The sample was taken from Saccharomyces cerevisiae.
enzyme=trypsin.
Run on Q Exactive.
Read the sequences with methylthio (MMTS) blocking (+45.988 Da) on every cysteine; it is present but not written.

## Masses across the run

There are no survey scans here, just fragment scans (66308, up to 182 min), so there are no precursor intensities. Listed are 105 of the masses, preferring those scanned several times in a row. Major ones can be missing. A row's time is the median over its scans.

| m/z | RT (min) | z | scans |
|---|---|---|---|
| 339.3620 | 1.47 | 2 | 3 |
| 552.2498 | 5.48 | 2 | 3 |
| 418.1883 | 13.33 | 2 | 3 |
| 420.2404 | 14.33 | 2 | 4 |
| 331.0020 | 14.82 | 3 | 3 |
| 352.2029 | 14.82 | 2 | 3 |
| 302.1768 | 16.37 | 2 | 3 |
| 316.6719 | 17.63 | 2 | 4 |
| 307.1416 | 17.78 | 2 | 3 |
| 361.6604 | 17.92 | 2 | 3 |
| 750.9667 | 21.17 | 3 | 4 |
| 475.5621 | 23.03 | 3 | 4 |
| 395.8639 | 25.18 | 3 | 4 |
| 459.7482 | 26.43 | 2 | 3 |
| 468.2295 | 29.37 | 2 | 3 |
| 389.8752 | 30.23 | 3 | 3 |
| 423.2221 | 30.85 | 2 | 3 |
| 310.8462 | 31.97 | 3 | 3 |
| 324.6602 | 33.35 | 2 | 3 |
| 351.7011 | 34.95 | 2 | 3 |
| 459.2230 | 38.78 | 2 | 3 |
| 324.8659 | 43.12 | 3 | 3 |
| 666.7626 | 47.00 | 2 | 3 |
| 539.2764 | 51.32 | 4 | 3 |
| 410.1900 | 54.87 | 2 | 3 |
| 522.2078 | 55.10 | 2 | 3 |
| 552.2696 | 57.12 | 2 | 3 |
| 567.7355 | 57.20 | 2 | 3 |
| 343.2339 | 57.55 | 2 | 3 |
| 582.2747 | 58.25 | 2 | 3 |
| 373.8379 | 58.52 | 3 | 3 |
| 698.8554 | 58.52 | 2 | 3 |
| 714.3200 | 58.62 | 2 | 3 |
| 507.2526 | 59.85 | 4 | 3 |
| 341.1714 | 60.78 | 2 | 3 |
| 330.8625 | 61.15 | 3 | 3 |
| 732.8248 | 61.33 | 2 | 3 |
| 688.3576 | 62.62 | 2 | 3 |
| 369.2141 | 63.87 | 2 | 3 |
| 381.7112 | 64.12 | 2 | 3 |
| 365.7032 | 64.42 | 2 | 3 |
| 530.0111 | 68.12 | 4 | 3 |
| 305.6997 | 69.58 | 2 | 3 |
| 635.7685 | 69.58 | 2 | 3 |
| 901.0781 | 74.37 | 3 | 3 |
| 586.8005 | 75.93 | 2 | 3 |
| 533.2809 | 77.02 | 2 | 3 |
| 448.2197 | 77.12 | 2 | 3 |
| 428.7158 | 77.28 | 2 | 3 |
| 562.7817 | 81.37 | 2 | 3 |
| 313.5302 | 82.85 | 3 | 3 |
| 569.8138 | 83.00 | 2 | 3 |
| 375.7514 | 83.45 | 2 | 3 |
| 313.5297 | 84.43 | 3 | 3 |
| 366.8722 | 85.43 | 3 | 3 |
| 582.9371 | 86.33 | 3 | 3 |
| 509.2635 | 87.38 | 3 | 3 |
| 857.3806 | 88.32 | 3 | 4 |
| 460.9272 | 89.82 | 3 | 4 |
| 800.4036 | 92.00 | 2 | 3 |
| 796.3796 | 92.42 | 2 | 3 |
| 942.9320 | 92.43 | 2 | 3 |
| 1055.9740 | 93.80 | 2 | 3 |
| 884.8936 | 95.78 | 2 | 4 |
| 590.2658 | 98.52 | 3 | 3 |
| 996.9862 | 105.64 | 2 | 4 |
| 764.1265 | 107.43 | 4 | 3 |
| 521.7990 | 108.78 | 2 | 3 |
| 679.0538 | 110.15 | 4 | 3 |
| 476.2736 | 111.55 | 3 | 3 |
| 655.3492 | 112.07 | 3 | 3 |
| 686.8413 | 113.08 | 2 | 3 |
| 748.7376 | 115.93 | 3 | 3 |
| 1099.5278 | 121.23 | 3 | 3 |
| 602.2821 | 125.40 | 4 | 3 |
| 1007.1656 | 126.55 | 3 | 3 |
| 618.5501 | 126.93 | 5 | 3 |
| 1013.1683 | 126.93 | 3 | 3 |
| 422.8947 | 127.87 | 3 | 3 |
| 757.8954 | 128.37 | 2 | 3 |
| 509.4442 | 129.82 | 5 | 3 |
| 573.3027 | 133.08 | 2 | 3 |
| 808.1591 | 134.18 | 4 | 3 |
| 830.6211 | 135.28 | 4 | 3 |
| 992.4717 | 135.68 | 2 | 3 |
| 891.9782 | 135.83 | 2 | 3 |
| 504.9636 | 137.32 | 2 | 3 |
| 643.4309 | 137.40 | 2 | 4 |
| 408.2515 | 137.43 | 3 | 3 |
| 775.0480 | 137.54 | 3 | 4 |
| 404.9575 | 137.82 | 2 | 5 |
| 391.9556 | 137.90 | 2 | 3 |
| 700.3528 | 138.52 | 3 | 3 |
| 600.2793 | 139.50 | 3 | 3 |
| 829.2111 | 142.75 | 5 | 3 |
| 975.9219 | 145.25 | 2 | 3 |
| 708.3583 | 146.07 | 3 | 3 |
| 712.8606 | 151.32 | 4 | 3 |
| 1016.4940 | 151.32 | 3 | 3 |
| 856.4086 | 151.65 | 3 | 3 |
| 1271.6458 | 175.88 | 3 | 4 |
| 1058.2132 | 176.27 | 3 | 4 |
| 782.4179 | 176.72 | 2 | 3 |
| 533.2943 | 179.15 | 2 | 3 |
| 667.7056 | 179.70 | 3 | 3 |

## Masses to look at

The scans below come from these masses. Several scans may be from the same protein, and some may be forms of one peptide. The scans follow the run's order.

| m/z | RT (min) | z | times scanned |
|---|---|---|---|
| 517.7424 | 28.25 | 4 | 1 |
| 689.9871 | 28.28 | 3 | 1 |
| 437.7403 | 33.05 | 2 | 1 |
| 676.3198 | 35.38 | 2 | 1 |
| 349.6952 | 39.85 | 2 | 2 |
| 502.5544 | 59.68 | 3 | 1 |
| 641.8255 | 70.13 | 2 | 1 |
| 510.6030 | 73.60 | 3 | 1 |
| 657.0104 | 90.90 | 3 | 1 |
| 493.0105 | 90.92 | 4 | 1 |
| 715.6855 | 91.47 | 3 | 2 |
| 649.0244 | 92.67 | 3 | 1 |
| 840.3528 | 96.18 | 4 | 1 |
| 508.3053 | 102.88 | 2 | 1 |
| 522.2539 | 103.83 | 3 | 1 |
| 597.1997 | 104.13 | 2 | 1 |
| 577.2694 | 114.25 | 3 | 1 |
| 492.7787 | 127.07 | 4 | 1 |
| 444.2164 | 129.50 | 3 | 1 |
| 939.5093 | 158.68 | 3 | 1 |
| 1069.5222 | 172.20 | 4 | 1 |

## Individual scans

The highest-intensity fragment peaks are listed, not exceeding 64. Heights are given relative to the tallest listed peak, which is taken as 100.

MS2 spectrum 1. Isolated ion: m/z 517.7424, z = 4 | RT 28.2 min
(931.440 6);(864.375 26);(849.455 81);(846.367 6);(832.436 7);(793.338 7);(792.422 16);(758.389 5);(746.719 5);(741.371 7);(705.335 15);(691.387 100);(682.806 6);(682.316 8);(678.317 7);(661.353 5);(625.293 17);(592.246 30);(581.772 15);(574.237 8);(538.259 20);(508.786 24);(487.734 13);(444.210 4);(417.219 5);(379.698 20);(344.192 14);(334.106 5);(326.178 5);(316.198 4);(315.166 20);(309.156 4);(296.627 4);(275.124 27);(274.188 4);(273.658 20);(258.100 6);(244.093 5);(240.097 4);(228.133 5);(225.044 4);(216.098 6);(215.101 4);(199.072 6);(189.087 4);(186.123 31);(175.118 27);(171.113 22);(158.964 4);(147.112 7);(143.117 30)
Fragment annotation: 175.118: y1+ +R, 273.658: y4++ +SQR, 758.389: y6+ +PD, 379.698: y6++, 487.734: y8++ +SE, 538.259: y9++ +T, 581.772: y10++ +S, 625.293: y11++ +S, 682.316: y12++ +N, 275.124: b2+ +HH, 592.246: b5+ +TSE, 296.627: b5++, 705.335: b6+ +L, 574.237: b5-H2O+, 315.166: LNS internal, 444.210: SELN internal
Possible sequences: {"HHTSELNSSTSEPDSQRR": "99%"}
From: Iron transporter FTH1 (FTH1, P38310)

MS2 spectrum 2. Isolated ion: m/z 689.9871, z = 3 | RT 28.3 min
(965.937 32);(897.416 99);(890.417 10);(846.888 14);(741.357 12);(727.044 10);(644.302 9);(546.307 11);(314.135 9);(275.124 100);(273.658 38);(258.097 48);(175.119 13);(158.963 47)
The same neutral mass as scan 1, at another charge and at about the same time. Recurring here: that scan's b2+, y1+ and y4++.
Fragment annotation: 175.119: y1+ +R, 546.307: y4+ +SQR, 273.658: y4++, 846.888: y15++, 897.416: y16++ +T, 965.937: y17++ +H, 275.124: b2+ +HH, 644.302: y5-NH3+, 741.357: y6-NH3+, 314.135: SEP internal
Possible sequences: {"HHTSELNSSTSEPDSQRR": "90%"}
From: Iron transporter FTH1 (FTH1, P38310)

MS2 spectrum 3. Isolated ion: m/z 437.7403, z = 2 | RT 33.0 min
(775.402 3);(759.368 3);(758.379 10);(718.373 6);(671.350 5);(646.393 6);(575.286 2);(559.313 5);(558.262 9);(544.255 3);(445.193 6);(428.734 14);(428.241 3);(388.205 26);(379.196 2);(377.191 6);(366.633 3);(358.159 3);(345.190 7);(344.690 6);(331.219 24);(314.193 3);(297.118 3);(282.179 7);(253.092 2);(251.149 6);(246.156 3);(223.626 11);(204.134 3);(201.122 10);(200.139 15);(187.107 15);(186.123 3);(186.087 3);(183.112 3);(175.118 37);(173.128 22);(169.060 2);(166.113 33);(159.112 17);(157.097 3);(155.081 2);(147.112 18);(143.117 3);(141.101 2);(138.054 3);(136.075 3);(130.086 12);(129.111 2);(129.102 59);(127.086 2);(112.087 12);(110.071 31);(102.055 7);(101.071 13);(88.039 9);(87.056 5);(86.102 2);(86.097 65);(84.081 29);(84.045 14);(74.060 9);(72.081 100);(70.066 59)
Fragment annotation: 175.118: y1+ +R, 331.219: y2+ +R, 575.286: y4+ +ED, 344.690: y5++ +L, 775.402: y6+ +S, 388.205: y6++, 187.107: b2+ +VS, 544.255: b5+ +LED, 314.193: y2-NH3+, 558.262: y4-NH3+, 671.350: y5-NH3+, 758.379: y6-NH3+, 379.196: y6-H2O++, 282.179: b3-H2O+, 159.112: a2+, 428.734: precursor-H2O++, 173.128: SL-CO internal, 183.112: SL-H2O internal, 201.122: SL internal, 358.159: LED internal, 445.193: SLED internal, 72.081: Imm-V, 84.045: Imm-E-H2O, 86.097: Imm-L/I, 88.039: Imm-D, 102.055: Imm-E, 112.087: Imm-R-NH3, 129.111: Imm-R
Possible sequences: {"VSLEDRR": "98%"}
From: DNA-directed RNA polymerase I subunit RPA190 (RPA190, P10964)

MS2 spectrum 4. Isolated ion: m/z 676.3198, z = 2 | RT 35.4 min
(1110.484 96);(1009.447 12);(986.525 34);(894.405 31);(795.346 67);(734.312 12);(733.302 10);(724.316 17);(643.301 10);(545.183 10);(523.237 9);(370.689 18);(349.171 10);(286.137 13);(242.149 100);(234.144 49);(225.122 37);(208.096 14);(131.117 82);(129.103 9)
Fragment annotation: 234.144: y2+ +SK, 349.171: y3+ +N[Deamidated], 523.237: y5+ +SS, 724.316: y7+ +NS, 795.346: y8+ +A, 894.405: y9+ +V, 1009.447: y10+ +D, 1110.484: y11+ +T, 242.149: b2+ +LQ, 129.103: y1-H2O+, 225.122: b2-NH3+, 286.137: DVA internal
Possible sequences: {"LQTDVANSSSN[Deamidated]SK": "98%"}
From: DNA-directed RNA polymerase I subunit RPA190 (RPA190, P10964)

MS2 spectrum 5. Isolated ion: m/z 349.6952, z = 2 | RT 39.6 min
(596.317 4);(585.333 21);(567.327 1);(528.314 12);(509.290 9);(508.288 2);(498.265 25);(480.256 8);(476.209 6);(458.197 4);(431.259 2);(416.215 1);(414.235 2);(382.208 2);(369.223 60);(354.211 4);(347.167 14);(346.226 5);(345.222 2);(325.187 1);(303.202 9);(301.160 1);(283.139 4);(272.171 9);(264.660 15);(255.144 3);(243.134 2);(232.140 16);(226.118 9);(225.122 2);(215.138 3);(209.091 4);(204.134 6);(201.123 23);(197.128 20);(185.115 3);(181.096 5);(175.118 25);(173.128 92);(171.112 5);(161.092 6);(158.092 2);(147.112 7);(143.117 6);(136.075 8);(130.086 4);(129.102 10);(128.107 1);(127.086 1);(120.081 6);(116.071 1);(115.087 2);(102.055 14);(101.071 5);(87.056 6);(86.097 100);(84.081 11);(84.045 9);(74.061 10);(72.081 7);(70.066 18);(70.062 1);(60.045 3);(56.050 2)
Fragment annotation: none
Possible sequences: unknown

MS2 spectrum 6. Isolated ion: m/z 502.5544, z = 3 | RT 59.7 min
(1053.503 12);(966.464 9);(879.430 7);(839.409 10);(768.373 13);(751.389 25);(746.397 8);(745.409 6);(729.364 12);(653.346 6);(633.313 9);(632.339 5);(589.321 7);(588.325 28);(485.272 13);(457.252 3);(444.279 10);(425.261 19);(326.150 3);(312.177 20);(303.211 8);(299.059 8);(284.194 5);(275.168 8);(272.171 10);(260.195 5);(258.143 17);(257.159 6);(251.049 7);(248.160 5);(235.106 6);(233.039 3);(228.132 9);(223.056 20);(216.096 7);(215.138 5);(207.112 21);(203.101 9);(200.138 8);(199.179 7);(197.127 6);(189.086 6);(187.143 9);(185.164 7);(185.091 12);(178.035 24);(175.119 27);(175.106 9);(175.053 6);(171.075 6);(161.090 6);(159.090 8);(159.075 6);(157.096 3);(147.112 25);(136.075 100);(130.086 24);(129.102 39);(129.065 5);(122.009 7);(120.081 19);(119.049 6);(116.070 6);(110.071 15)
Fragment annotation: 175.119: y1+ +R, 312.177: y2+ +H, 425.261: y3+ +I, 588.325: y4+ +Y, 751.389: y5+ +Y, 879.430: y6+ +Q, 966.464: y7+ +S, 1053.503: y8+ +S, 251.049: b2+ +CT, 233.039: b2-H2O+, 122.009: a1+, 223.056: a2+, 110.071: Imm-H, 136.075: Imm-Y
Possible sequences: {"CTTTSSQYYIHR": "99%"}
From: Stretch-activated cation channel MID1 (MID1, P41821)

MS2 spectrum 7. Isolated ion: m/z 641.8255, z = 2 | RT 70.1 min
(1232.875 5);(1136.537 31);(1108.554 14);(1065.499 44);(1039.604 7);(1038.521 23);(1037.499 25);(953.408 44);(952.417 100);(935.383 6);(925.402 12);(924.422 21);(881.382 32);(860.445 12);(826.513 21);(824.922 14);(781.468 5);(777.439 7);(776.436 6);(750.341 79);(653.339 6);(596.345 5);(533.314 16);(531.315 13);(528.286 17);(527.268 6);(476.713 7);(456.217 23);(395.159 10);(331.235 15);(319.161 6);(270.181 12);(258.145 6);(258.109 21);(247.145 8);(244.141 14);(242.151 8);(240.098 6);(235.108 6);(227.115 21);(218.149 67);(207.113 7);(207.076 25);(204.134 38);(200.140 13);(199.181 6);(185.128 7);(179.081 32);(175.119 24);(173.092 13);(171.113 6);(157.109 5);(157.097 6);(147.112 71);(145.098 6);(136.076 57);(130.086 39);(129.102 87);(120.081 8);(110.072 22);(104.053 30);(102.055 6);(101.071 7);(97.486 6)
Fragment annotation: 147.112: y1+ +K, 218.149: y2+ +A, 331.235: y3+ +I, 533.314: y5+ +MA, 244.141: b2+ +RS, 750.341: b6+, 881.382: b7+ +M, 952.417: b8+ +A, 476.713: b8++, 1065.499: b9+ +I, 1136.537: b10+ +A, 129.102: y1-H2O+, 130.086: y1-NH3+, 200.140: y2-H2O+, 227.115: b2-NH3+, 935.383: b8-NH3+, 924.422: a8+, 185.128: AI internal, 102.055: Imm-E, 104.053: Imm-M, 136.076: Imm-Y
Possible sequences: {"RSEYVDMAIAK": "99%"}
From: DNA-directed RNA polymerase I subunit RPA190 (RPA190, P10964)

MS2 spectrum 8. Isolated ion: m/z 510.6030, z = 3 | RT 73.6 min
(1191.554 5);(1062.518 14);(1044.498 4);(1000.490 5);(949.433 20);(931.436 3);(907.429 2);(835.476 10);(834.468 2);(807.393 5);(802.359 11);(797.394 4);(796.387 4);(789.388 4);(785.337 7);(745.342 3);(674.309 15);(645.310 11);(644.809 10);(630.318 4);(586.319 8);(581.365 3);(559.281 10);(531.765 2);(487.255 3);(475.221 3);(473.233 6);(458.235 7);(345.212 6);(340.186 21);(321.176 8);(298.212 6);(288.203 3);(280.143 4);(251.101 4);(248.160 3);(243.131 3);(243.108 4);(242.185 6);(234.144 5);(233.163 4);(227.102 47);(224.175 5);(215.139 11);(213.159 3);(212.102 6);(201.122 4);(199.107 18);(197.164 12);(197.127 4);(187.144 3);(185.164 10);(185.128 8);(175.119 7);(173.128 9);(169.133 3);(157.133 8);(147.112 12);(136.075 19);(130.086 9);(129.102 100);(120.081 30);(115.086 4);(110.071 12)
Fragment annotation: 147.112: y1+ +K, 234.144: y2+ +S, 321.176: y3+ +S, 458.235: y4+ +H, 559.281: y5+ +T, 280.143: y5++, 674.309: y6+ +D, 802.359: y7+ +Q, 949.433: y8+ +F, 475.221: y8++, 1062.518: y9+ +I, 531.765: y9++, 1191.554: y10+ +E, 644.809: y11++ +P, 242.185: b2+ +KI, 581.365: b5+ +PEI, 129.102: y1-H2O+, 130.086: y1-NH3+, 785.337: y7-NH3+, 1044.498: y9-H2O+, 224.175: b2-H2O+, 340.186: IPE internal, 487.255: PEIF internal, 110.071: Imm-H, 120.081: Imm-F, 645.310: y11++ isotope
Possible sequences: {"KIPEIFQDTHSSK": "99%"}
From: SED5-binding protein 2 (SFB2, P53953)

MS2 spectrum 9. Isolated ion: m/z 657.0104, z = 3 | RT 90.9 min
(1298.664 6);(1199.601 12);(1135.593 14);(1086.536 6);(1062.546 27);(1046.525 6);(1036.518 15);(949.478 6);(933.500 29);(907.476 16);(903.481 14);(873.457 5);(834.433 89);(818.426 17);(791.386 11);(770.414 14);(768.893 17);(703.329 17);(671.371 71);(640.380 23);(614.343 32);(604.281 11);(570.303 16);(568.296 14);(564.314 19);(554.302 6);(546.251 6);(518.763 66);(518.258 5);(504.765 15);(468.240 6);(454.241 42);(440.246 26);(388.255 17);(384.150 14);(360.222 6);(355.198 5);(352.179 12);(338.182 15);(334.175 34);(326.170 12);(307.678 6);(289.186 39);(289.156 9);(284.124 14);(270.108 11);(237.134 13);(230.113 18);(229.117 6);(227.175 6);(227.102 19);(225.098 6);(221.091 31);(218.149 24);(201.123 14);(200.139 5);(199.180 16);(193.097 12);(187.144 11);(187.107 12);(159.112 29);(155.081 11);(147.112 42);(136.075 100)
Fragment annotation: 147.112: y1+ +K, 218.149: y2+ +A, 289.186: y3+ +A, 388.255: y4+ +V, 614.343: y6+ +PE, 307.678: y6++, 671.371: y7+ +G, 834.433: y8+ +Y, 933.500: y9+ +V, 1062.546: y10+ +E, 1199.601: y11+ +H, 768.893: y14++ +HSL, 818.426: y15++ +V, 903.481: y17++ +GI, 221.091: b2+ +YG, 334.175: b3+ +I, 570.303: b5+ +VH, 770.414: b7+ +SL, 907.476: b8+ +H, 454.241: b8++, 1036.518: b9+ +E, 518.763: b9++, 1135.593: b10+ +V, 568.296: b10++, 1298.664: b11+ +Y, 791.386: b14++ +GPE, 200.139: y2-H2O+, 201.123: y2-NH3+, 193.097: a2+, 155.081: GP internal, 225.098: HS internal, 227.102: PE internal, 229.117: EV internal, 237.134: VH internal, 284.124: GPE internal, 326.170: PEV internal, 338.182: HSL internal, 136.075: Imm-Y
Possible sequences: {"YGIVHSLHEVYGPEVAAK": "99%"}
From: DNA-directed RNA polymerase I subunit RPA190 (RPA190, P10964)

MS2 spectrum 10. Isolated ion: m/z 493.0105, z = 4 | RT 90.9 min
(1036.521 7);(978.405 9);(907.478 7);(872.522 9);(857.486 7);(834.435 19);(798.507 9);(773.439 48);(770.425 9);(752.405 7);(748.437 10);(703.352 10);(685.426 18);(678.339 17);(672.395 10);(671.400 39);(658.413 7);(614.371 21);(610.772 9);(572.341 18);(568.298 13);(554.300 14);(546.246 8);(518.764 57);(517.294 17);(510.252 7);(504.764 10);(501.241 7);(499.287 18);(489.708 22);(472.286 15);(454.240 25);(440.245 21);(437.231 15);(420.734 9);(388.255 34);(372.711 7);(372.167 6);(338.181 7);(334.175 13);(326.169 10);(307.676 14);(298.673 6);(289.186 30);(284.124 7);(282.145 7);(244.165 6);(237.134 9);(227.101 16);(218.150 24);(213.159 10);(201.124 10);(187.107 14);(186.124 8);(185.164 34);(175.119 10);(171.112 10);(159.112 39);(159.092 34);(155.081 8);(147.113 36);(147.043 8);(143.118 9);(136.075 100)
The same neutral mass as scan 9, at another charge and at about the same time. Shared peaks include scan 9's b9++, b10++, y1+, y2+, y3+, y4+, y6++ and y8+.
Fragment annotation: 147.113: y1+ +K, 218.150: y2+ +A, 289.186: y3+ +A, 388.255: y4+ +V, 517.294: y5+ +E, 307.676: y6++ +P, 834.435: y8+ +YG, 334.175: b3+ +YGI, 770.425: b7+, 907.478: b8+ +H, 454.240: b8++, 1036.521: b9+ +E, 518.764: b9++, 568.298: b10++ +V, 678.339: b12++ +YG, 201.124: y2-NH3+, 499.287: y5-H2O+, 298.673: y6-H2O++, 752.405: b7-H2O+, 143.118: GI-CO internal, 155.081: GP internal, 171.112: GI internal, 185.164: IV-CO internal, 213.159: IV internal, 227.101: PE internal, 237.134: VH internal, 284.124: GPE internal, 326.169: PEV internal, 338.181: HSL internal, 136.075: Imm-Y
Possible sequences: {"YGIVHSLHEVYGPEVAAK": "99%"}
From: DNA-directed RNA polymerase I subunit RPA190 (RPA190, P10964)

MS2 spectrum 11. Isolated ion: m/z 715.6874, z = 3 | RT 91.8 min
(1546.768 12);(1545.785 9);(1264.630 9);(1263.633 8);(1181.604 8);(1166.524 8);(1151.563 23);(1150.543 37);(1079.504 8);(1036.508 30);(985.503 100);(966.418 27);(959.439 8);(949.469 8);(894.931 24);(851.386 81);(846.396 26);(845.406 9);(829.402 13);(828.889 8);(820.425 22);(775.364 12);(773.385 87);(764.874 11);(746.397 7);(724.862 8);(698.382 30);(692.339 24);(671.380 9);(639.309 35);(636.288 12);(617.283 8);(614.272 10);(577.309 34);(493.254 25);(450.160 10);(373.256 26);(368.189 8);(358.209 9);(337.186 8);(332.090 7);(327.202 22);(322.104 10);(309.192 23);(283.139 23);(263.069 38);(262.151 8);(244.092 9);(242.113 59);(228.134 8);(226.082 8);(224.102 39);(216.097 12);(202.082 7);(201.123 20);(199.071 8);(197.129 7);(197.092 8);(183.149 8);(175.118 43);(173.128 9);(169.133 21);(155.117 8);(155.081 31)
Fragment annotation: 175.118: y1+ +R, 577.309: y5+, 692.339: y6+ +D, 820.425: y7+ +K, 949.469: y8+ +E, 1036.508: y9+ +S, 1150.543: y10+ +N, 1263.633: y11+ +L, 724.862: y13++ +AN, 1545.785: y14+ +P, 773.385: y14++, 894.931: y16++ +NE, 155.081: b2+ +GP, 242.113: b3+ +S, 358.209: y3-NH3+, 764.874: y14-NH3++, 828.889: y15-H2O++, 829.402: y15-NH3++, 224.102: b3-H2O+, 337.186: b4-H2O+, 775.364: b15-NH3++, 173.128: SI-CO internal, 201.123: SI internal, 202.082: NS internal, 216.097: NE-CO internal, 226.082: NE-H2O internal, 228.134: IN internal, 244.092: NE internal, 283.139: PAN internal, 1264.630: y11+ isotope
Possible sequences: {"GPSINEPANLNSEKDMASLR picked at isotope +2": "99%"}
From: SED5-binding protein 2 (SFB2, P53953)

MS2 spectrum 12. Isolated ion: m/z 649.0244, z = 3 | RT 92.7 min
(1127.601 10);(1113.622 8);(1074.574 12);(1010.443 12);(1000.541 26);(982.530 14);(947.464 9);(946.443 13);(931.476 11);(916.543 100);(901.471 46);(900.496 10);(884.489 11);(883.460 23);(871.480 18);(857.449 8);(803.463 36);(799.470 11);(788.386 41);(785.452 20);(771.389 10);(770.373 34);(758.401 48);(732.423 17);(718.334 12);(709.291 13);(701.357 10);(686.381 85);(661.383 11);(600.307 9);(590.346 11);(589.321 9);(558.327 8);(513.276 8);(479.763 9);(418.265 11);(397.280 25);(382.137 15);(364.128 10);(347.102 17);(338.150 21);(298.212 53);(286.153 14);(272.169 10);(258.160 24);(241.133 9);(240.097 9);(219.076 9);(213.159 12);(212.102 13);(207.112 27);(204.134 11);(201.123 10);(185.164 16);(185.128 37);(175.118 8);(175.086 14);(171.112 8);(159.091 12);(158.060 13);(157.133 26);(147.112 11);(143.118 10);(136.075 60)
Fragment annotation: 147.112: y1+ +K, 204.134: y2+ +G, 686.381: y7+, 799.470: y8+ +L, 1074.574: y11+ +SST, 758.401: b8+, 871.480: b9+ +I, 479.763: b10++ +S, 207.112: b5-H2O++
Possible sequences: {"STGGKVEVISSTLPNTGIGK": "90%"}
From: SED5-binding protein 2 (SFB2, P53953)

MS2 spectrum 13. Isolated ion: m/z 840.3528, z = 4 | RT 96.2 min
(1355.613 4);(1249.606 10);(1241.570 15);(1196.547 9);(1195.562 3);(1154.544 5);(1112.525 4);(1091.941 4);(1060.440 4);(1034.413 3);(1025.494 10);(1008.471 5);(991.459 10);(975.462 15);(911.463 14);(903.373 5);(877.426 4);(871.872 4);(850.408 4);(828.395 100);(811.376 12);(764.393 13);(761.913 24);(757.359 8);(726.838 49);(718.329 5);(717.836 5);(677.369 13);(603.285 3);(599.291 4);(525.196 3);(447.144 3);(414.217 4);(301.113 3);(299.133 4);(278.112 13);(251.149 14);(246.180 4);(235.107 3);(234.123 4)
Fragment annotation: 603.285: y5+, 975.462: y8+ +FPQ, 1112.525: y9+ +H, 903.373: y15++, 1034.413: y17++ +FD, 1091.941: y18++ +D, 251.149: b2+ +LH, 414.217: b3+ +Y, 599.291: b5+ +AN, 757.359: b7+ +TG, 828.395: b8+ +A, 991.459: b9+ +Y, 234.123: b4-H2O++, 811.376: b8-NH3+, 235.107: YA internal, 278.112: YN internal, 301.113: NAD internal
Possible sequences: {"LHYANTGAYNADFDGDEM[Oxidation]NMHFPQNENAR": "50%", "LHYANTGAYNADFDGDEMNM[Oxidation]HFPQNENAR": "40%"}
Localization is not certain.
From: DNA-directed RNA polymerase I subunit RPA190 (RPA190, P10964)

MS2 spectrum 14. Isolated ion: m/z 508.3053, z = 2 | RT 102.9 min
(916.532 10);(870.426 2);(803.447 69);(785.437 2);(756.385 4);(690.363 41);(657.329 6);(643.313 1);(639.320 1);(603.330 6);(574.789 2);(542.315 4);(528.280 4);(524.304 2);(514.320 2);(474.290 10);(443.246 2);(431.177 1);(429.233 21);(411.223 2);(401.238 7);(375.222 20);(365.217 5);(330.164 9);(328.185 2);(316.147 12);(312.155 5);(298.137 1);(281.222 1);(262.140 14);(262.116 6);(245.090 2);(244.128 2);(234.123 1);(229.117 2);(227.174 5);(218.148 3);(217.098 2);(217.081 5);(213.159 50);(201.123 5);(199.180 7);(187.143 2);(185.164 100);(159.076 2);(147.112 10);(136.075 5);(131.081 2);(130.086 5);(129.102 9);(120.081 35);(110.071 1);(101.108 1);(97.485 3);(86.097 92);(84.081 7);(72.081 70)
Fragment annotation: 147.112: y1+ +K, 262.140: y2+ +D, 375.222: y3+ +I, 474.290: y4+ +V, 603.330: y5+ +E, 690.363: y6+ +S, 803.447: y7+ +L, 916.532: y8+ +L, 213.159: b2+ +VL, 542.315: b5+ +LSE, 129.102: y1-H2O+, 130.086: y1-NH3+, 244.128: y2-H2O+, 785.437: y7-H2O+, 524.304: b5-H2O+, 185.164: a2+, 514.320: a5+, 199.180: LL-CO internal, 201.123: LS internal, 217.081: SE internal, 227.174: LL internal, 229.117: EV internal, 298.137: SEV-H2O internal, 312.155: LSE-H2O internal, 316.147: SEV internal, 328.185: VID internal, 330.164: LSE internal, 429.233: LSEV internal, 443.246: LLSE internal, 72.081: Imm-V, 84.081: Imm-K-NH3, 86.097: Imm-L/I, 101.108: Imm-K
Possible sequences: {"VLLSEVIDK": "99%"}
From: DNA-directed RNA polymerase I subunit RPA190 (RPA190, P10964)

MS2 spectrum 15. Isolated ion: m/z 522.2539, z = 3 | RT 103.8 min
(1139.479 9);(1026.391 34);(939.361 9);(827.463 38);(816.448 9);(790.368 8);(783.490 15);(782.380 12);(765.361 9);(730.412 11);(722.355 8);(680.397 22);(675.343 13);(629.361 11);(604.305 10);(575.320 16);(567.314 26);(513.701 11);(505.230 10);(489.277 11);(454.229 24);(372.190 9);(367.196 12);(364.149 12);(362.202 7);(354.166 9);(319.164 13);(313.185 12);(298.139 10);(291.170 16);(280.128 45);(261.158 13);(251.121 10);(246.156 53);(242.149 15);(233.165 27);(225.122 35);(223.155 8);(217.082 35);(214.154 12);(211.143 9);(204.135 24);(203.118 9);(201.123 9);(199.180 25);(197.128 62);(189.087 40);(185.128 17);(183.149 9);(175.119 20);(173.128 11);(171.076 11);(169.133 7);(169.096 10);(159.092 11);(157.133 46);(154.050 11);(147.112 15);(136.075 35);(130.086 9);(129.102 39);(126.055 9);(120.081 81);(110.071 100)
Fragment annotation: 175.119: y1+ +R, 246.156: y2+ +A, 489.277: y4+ +KD, 604.305: y5+ +D, 675.343: y6+ +A, 790.368: y7+ +D, 939.361: y8+ +C, 1026.391: y9+ +S, 513.701: y9++, 1139.479: y10+ +I, 185.128: b2+ +AL, 313.185: b3+ +Q, 157.133: a2+
Possible sequences: {"ALQLISCDADKDAR": "99%"}
From: Stretch-activated cation channel MID1 (MID1, P41821)

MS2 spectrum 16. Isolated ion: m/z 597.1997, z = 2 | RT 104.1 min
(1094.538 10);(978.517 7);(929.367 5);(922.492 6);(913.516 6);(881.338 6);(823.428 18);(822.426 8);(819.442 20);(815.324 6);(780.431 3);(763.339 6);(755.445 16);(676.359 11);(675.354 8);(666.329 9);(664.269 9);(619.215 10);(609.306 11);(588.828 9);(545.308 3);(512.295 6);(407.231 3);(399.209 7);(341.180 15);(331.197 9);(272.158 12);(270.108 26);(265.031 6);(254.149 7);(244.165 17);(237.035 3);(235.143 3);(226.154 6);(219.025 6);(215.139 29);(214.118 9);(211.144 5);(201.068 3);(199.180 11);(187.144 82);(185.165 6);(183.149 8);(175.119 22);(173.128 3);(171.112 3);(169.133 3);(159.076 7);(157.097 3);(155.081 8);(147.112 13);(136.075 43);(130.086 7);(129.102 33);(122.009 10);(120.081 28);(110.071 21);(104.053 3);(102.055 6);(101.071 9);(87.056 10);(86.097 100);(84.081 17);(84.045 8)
Fragment annotation: 147.112: y1+ +K, 244.165: y2+ +P, 331.197: y3+ +S, 609.306: y5+ +MF, 666.329: y6+ +G, 815.324: y7+ +C, 929.367: y8+ +N, 265.031: b2+ +CD, 129.102: y1-H2O+, 130.086: y1-NH3+, 226.154: y2-H2O+, 122.009: a1+, 237.035: a2+, 84.081: Imm-K-NH3, 87.056: Imm-N, 104.053: Imm-M, 120.081: Imm-F
Possible sequences: {"CDNCGMFSPK": "99%"}
From: DNA-directed RNA polymerase I subunit RPA190 (RPA190, P10964)

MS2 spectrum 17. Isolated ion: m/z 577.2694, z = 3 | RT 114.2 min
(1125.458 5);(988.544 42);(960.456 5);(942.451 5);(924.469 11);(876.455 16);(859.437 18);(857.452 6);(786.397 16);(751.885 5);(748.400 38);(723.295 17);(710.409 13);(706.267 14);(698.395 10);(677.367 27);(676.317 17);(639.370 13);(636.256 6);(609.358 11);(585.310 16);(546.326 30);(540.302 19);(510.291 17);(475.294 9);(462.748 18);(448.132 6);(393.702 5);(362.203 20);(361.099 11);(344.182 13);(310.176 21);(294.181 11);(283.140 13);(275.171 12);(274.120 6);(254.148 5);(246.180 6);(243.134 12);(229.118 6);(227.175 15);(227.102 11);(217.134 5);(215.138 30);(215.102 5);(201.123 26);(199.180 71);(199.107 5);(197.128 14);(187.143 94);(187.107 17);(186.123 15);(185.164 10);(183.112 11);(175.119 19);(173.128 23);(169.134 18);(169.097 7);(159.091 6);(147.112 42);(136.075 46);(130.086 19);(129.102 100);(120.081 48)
Fragment annotation: 147.112: y1+ +K, 275.171: y3+ +GA, 362.203: y4+ +S, 475.294: y5+ +L, 546.326: y6+ +A, 677.367: y7+ +M, 748.400: y8+ +A, 876.455: y9+ +Q, 636.256: b5+, 723.295: b6+ +S, 129.102: y1-H2O+, 130.086: y1-NH3+, 201.123: y2-NH3+, 859.437: y9-NH3+, 706.267: b6-NH3+, 274.120: AMA internal, 361.099: PCN internal, 448.132: PCNS internal, 120.081: Imm-F
Possible sequences: {"KFPCNSMQAMALSGAK": "99%"}
From: DNA-directed RNA polymerase I subunit RPA190 (RPA190, P10964)

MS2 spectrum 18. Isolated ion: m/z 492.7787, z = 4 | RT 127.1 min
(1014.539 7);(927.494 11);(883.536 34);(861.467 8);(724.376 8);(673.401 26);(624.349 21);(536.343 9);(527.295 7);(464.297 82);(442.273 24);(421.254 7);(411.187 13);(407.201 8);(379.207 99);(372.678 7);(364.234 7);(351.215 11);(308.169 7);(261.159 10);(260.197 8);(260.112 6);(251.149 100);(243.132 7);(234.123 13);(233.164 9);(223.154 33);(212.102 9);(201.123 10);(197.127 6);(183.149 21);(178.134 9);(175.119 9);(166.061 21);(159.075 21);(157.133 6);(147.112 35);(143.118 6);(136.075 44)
Fragment annotation: 147.112: y1+ +K, 260.197: y2+ +I, 536.343: y4+ +YL, 673.401: y5+ +H, 883.536: y7+ +PL, 442.273: y7++, 159.075: b2+ +AS, 212.102: b3-H2O+, 527.295: LHYL internal, 624.349: PLHYL internal, 136.075: Imm-Y
Possible sequences: {"ASALNRLETEPLHYLIK": "90%"}
From: SED5-binding protein 2 (SFB2, P53953)

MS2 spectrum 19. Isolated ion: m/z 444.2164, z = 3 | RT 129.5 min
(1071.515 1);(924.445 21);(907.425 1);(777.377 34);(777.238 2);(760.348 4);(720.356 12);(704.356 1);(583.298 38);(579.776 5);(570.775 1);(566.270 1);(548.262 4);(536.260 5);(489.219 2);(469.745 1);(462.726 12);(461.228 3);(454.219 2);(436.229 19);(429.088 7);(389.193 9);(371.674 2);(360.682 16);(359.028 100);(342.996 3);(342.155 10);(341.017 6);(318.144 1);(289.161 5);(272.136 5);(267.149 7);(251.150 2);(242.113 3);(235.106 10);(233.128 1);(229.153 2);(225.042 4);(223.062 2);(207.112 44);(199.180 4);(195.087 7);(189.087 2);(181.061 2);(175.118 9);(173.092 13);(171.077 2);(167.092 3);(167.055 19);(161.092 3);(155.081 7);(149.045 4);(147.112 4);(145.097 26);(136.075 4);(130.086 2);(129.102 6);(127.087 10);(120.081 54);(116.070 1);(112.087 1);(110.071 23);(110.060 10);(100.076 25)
Fragment annotation: 175.118: y1+ +R, 289.161: y2+ +N, 436.229: y3+ +F, 583.298: y4+ +F, 720.356: y5+ +H, 360.682: y5++, 777.377: y6+ +G, 389.193: y6++, 924.445: y7+ +F, 462.726: y7++, 1071.515: y8+ +F, 536.260: y8++, 579.776: y9++ +S, 173.092: b2+ +AT, 272.136: y2-NH3+, 566.270: y4-NH3+, 760.348: y6-NH3+, 907.425: y7-NH3+, 570.775: y9-H2O++, 155.081: b2-H2O+, 242.113: b3-H2O+, 145.097: a2+, 161.092: TS-CO internal, 167.092: GH-CO internal, 171.077: TS-H2O internal, 189.087: TS internal, 195.087: GH internal, 207.112: SF-CO internal, 235.106: SF internal, 342.155: FGH internal, 110.071: Imm-H, 112.087: Imm-R-NH3, 120.081: Imm-F
Possible sequences: {"ATSFFGHFFNR": "99%"}
From: SED5-binding protein 2 (SFB2, P53953)

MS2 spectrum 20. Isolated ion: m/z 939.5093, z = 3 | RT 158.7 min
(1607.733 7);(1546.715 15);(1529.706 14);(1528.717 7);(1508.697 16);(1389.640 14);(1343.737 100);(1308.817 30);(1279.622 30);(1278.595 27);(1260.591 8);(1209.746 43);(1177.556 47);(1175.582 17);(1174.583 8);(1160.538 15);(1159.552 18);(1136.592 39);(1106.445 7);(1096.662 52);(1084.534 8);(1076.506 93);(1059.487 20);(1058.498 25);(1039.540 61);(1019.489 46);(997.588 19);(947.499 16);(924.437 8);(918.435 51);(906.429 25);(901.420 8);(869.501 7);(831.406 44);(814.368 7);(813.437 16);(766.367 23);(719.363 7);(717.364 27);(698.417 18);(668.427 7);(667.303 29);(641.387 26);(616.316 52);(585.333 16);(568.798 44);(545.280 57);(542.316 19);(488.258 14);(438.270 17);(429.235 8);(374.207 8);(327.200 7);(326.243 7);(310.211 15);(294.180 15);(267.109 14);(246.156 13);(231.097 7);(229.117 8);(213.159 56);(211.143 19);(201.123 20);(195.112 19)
Fragment annotation: 246.156: y2+ +AR, 488.258: y5+ +GNA, 545.280: y6+ +G, 616.316: y7+ +A, 717.364: y8+ +T, 831.406: y9+ +N, 918.435: y10+ +S, 1019.489: y11+ +T, 1076.506: y12+ +G, 1177.556: y13+ +T, 1278.595: y14+ +T, 1508.697: y16+ +TE, 213.159: b2+ +VL, 326.243: b3+ +L, 542.316: b5+ +SE, 641.387: b6+ +V, 869.501: b8+ +ID, 997.588: b9+ +K, 1096.662: b10+ +V, 1209.746: b11+ +I, 1308.817: b12+ +V, 814.368: y9-NH3+, 901.420: y10-NH3+, 1058.498: y12-H2O+, 1059.487: y12-NH3+, 1159.552: y13-H2O+, 1160.538: y13-NH3+, 1260.591: y14-H2O+, 1389.640: y15-H2O+, 201.123: LS internal, 229.117: EV internal, 231.097: TE internal, 429.235: LSEV internal
Possible sequences: {"VLLSEVIDKVIVTETTGTSNTAGGNAAR": "99%"}
From: DNA-directed RNA polymerase I subunit RPA190 (RPA190, P10964)

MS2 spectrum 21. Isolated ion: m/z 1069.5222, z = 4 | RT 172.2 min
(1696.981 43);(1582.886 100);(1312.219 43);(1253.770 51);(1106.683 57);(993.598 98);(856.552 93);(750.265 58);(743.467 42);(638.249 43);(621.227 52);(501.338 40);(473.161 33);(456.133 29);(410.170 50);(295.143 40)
Fragment annotation: 501.338: y5+, 743.467: y7+ +LE, 856.552: y8+ +L, 993.598: y9+ +H, 1106.683: y10+ +I, 1253.770: y11+ +F, 1582.886: y14+ +SNQ, 1312.219: y23++, 295.143: b2+ +FF, 410.170: b3+ +D, 638.249: b5+ +NN, 621.227: b5-NH3+, 750.265: b6-NH3+, 473.161: DNNE internal
Possible sequences: {"FFDNNEYSEEYDVSKEELQNVISNQFIHLLEAAIVK": "90%"}
From: DNA-directed RNA polymerase I subunit RPA190 (RPA190, P10964)

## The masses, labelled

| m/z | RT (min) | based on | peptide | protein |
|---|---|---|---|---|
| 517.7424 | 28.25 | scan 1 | HHTSELNSSTSEPDSQRR | FTH1 |
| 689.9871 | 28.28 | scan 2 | HHTSELNSSTSEPDSQRR | FTH1 |
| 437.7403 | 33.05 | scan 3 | VSLEDRR | RPA190 |
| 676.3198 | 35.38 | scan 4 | LQTDVANSSSN[Deamidated]SK | RPA190 |
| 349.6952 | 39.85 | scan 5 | no label | - |
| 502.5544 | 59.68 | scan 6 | CTTTSSQYYIHR | MID1 |
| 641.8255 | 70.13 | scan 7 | RSEYVDMAIAK | RPA190 |
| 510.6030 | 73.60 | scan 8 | KIPEIFQDTHSSK | SFB2 |
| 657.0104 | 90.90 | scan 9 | YGIVHSLHEVYGPEVAAK | RPA190 |
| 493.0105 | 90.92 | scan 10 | YGIVHSLHEVYGPEVAAK | RPA190 |
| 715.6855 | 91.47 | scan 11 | GPSINEPANLNSEKDMASLR picked at isotope +2 | SFB2 |
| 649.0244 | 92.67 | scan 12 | STGGKVEVISSTLPNTGIGK | SFB2 |
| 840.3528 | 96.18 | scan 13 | LHYANTGAYNADFDGDEM[Oxidation]NMHFPQNENAR (site uncertain) | RPA190 |
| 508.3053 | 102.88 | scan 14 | VLLSEVIDK | RPA190 |
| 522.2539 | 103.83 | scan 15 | ALQLISCDADKDAR | MID1 |
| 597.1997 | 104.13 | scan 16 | CDNCGMFSPK | RPA190 |
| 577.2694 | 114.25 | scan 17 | KFPCNSMQAMALSGAK | RPA190 |
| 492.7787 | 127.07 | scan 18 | ASALNRLETEPLHYLIK | SFB2 |
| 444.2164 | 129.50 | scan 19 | ATSFFGHFFNR | SFB2 |
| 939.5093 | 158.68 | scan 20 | VLLSEVIDKVIVTETTGTSNTAGGNAAR | RPA190 |
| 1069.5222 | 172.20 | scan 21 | FFDNNEYSEEYDVSKEELQNVISNQFIHLLEAAIVK | RPA190 |

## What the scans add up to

- Scans 3, 4, 7, 9, 10, 13, 14, 16, 17, 20 and 21: 10 peptides of DNA-directed RNA polymerase I subunit RPA190 (RPA190, P10964). These scans cover residues 185-195, 233-242, 411-417, 616-644, 791-808, 919-934, 1261-1288, 1296-1331 and 1351-1363 of its 1664 residues.
- Scans 6 and 15: 2 peptides of Stretch-activated cation channel MID1 (MID1, P41821). These scans cover residues 411-424 and 450-461 of its 548 residues.
- Scans 8, 11, 12, 18 and 19: 5 peptides of SED5-binding protein 2 (SFB2, P53953). These scans cover residues 365-377, 393-412, 524-534, 690-706 and 826-845 of its 876 residues.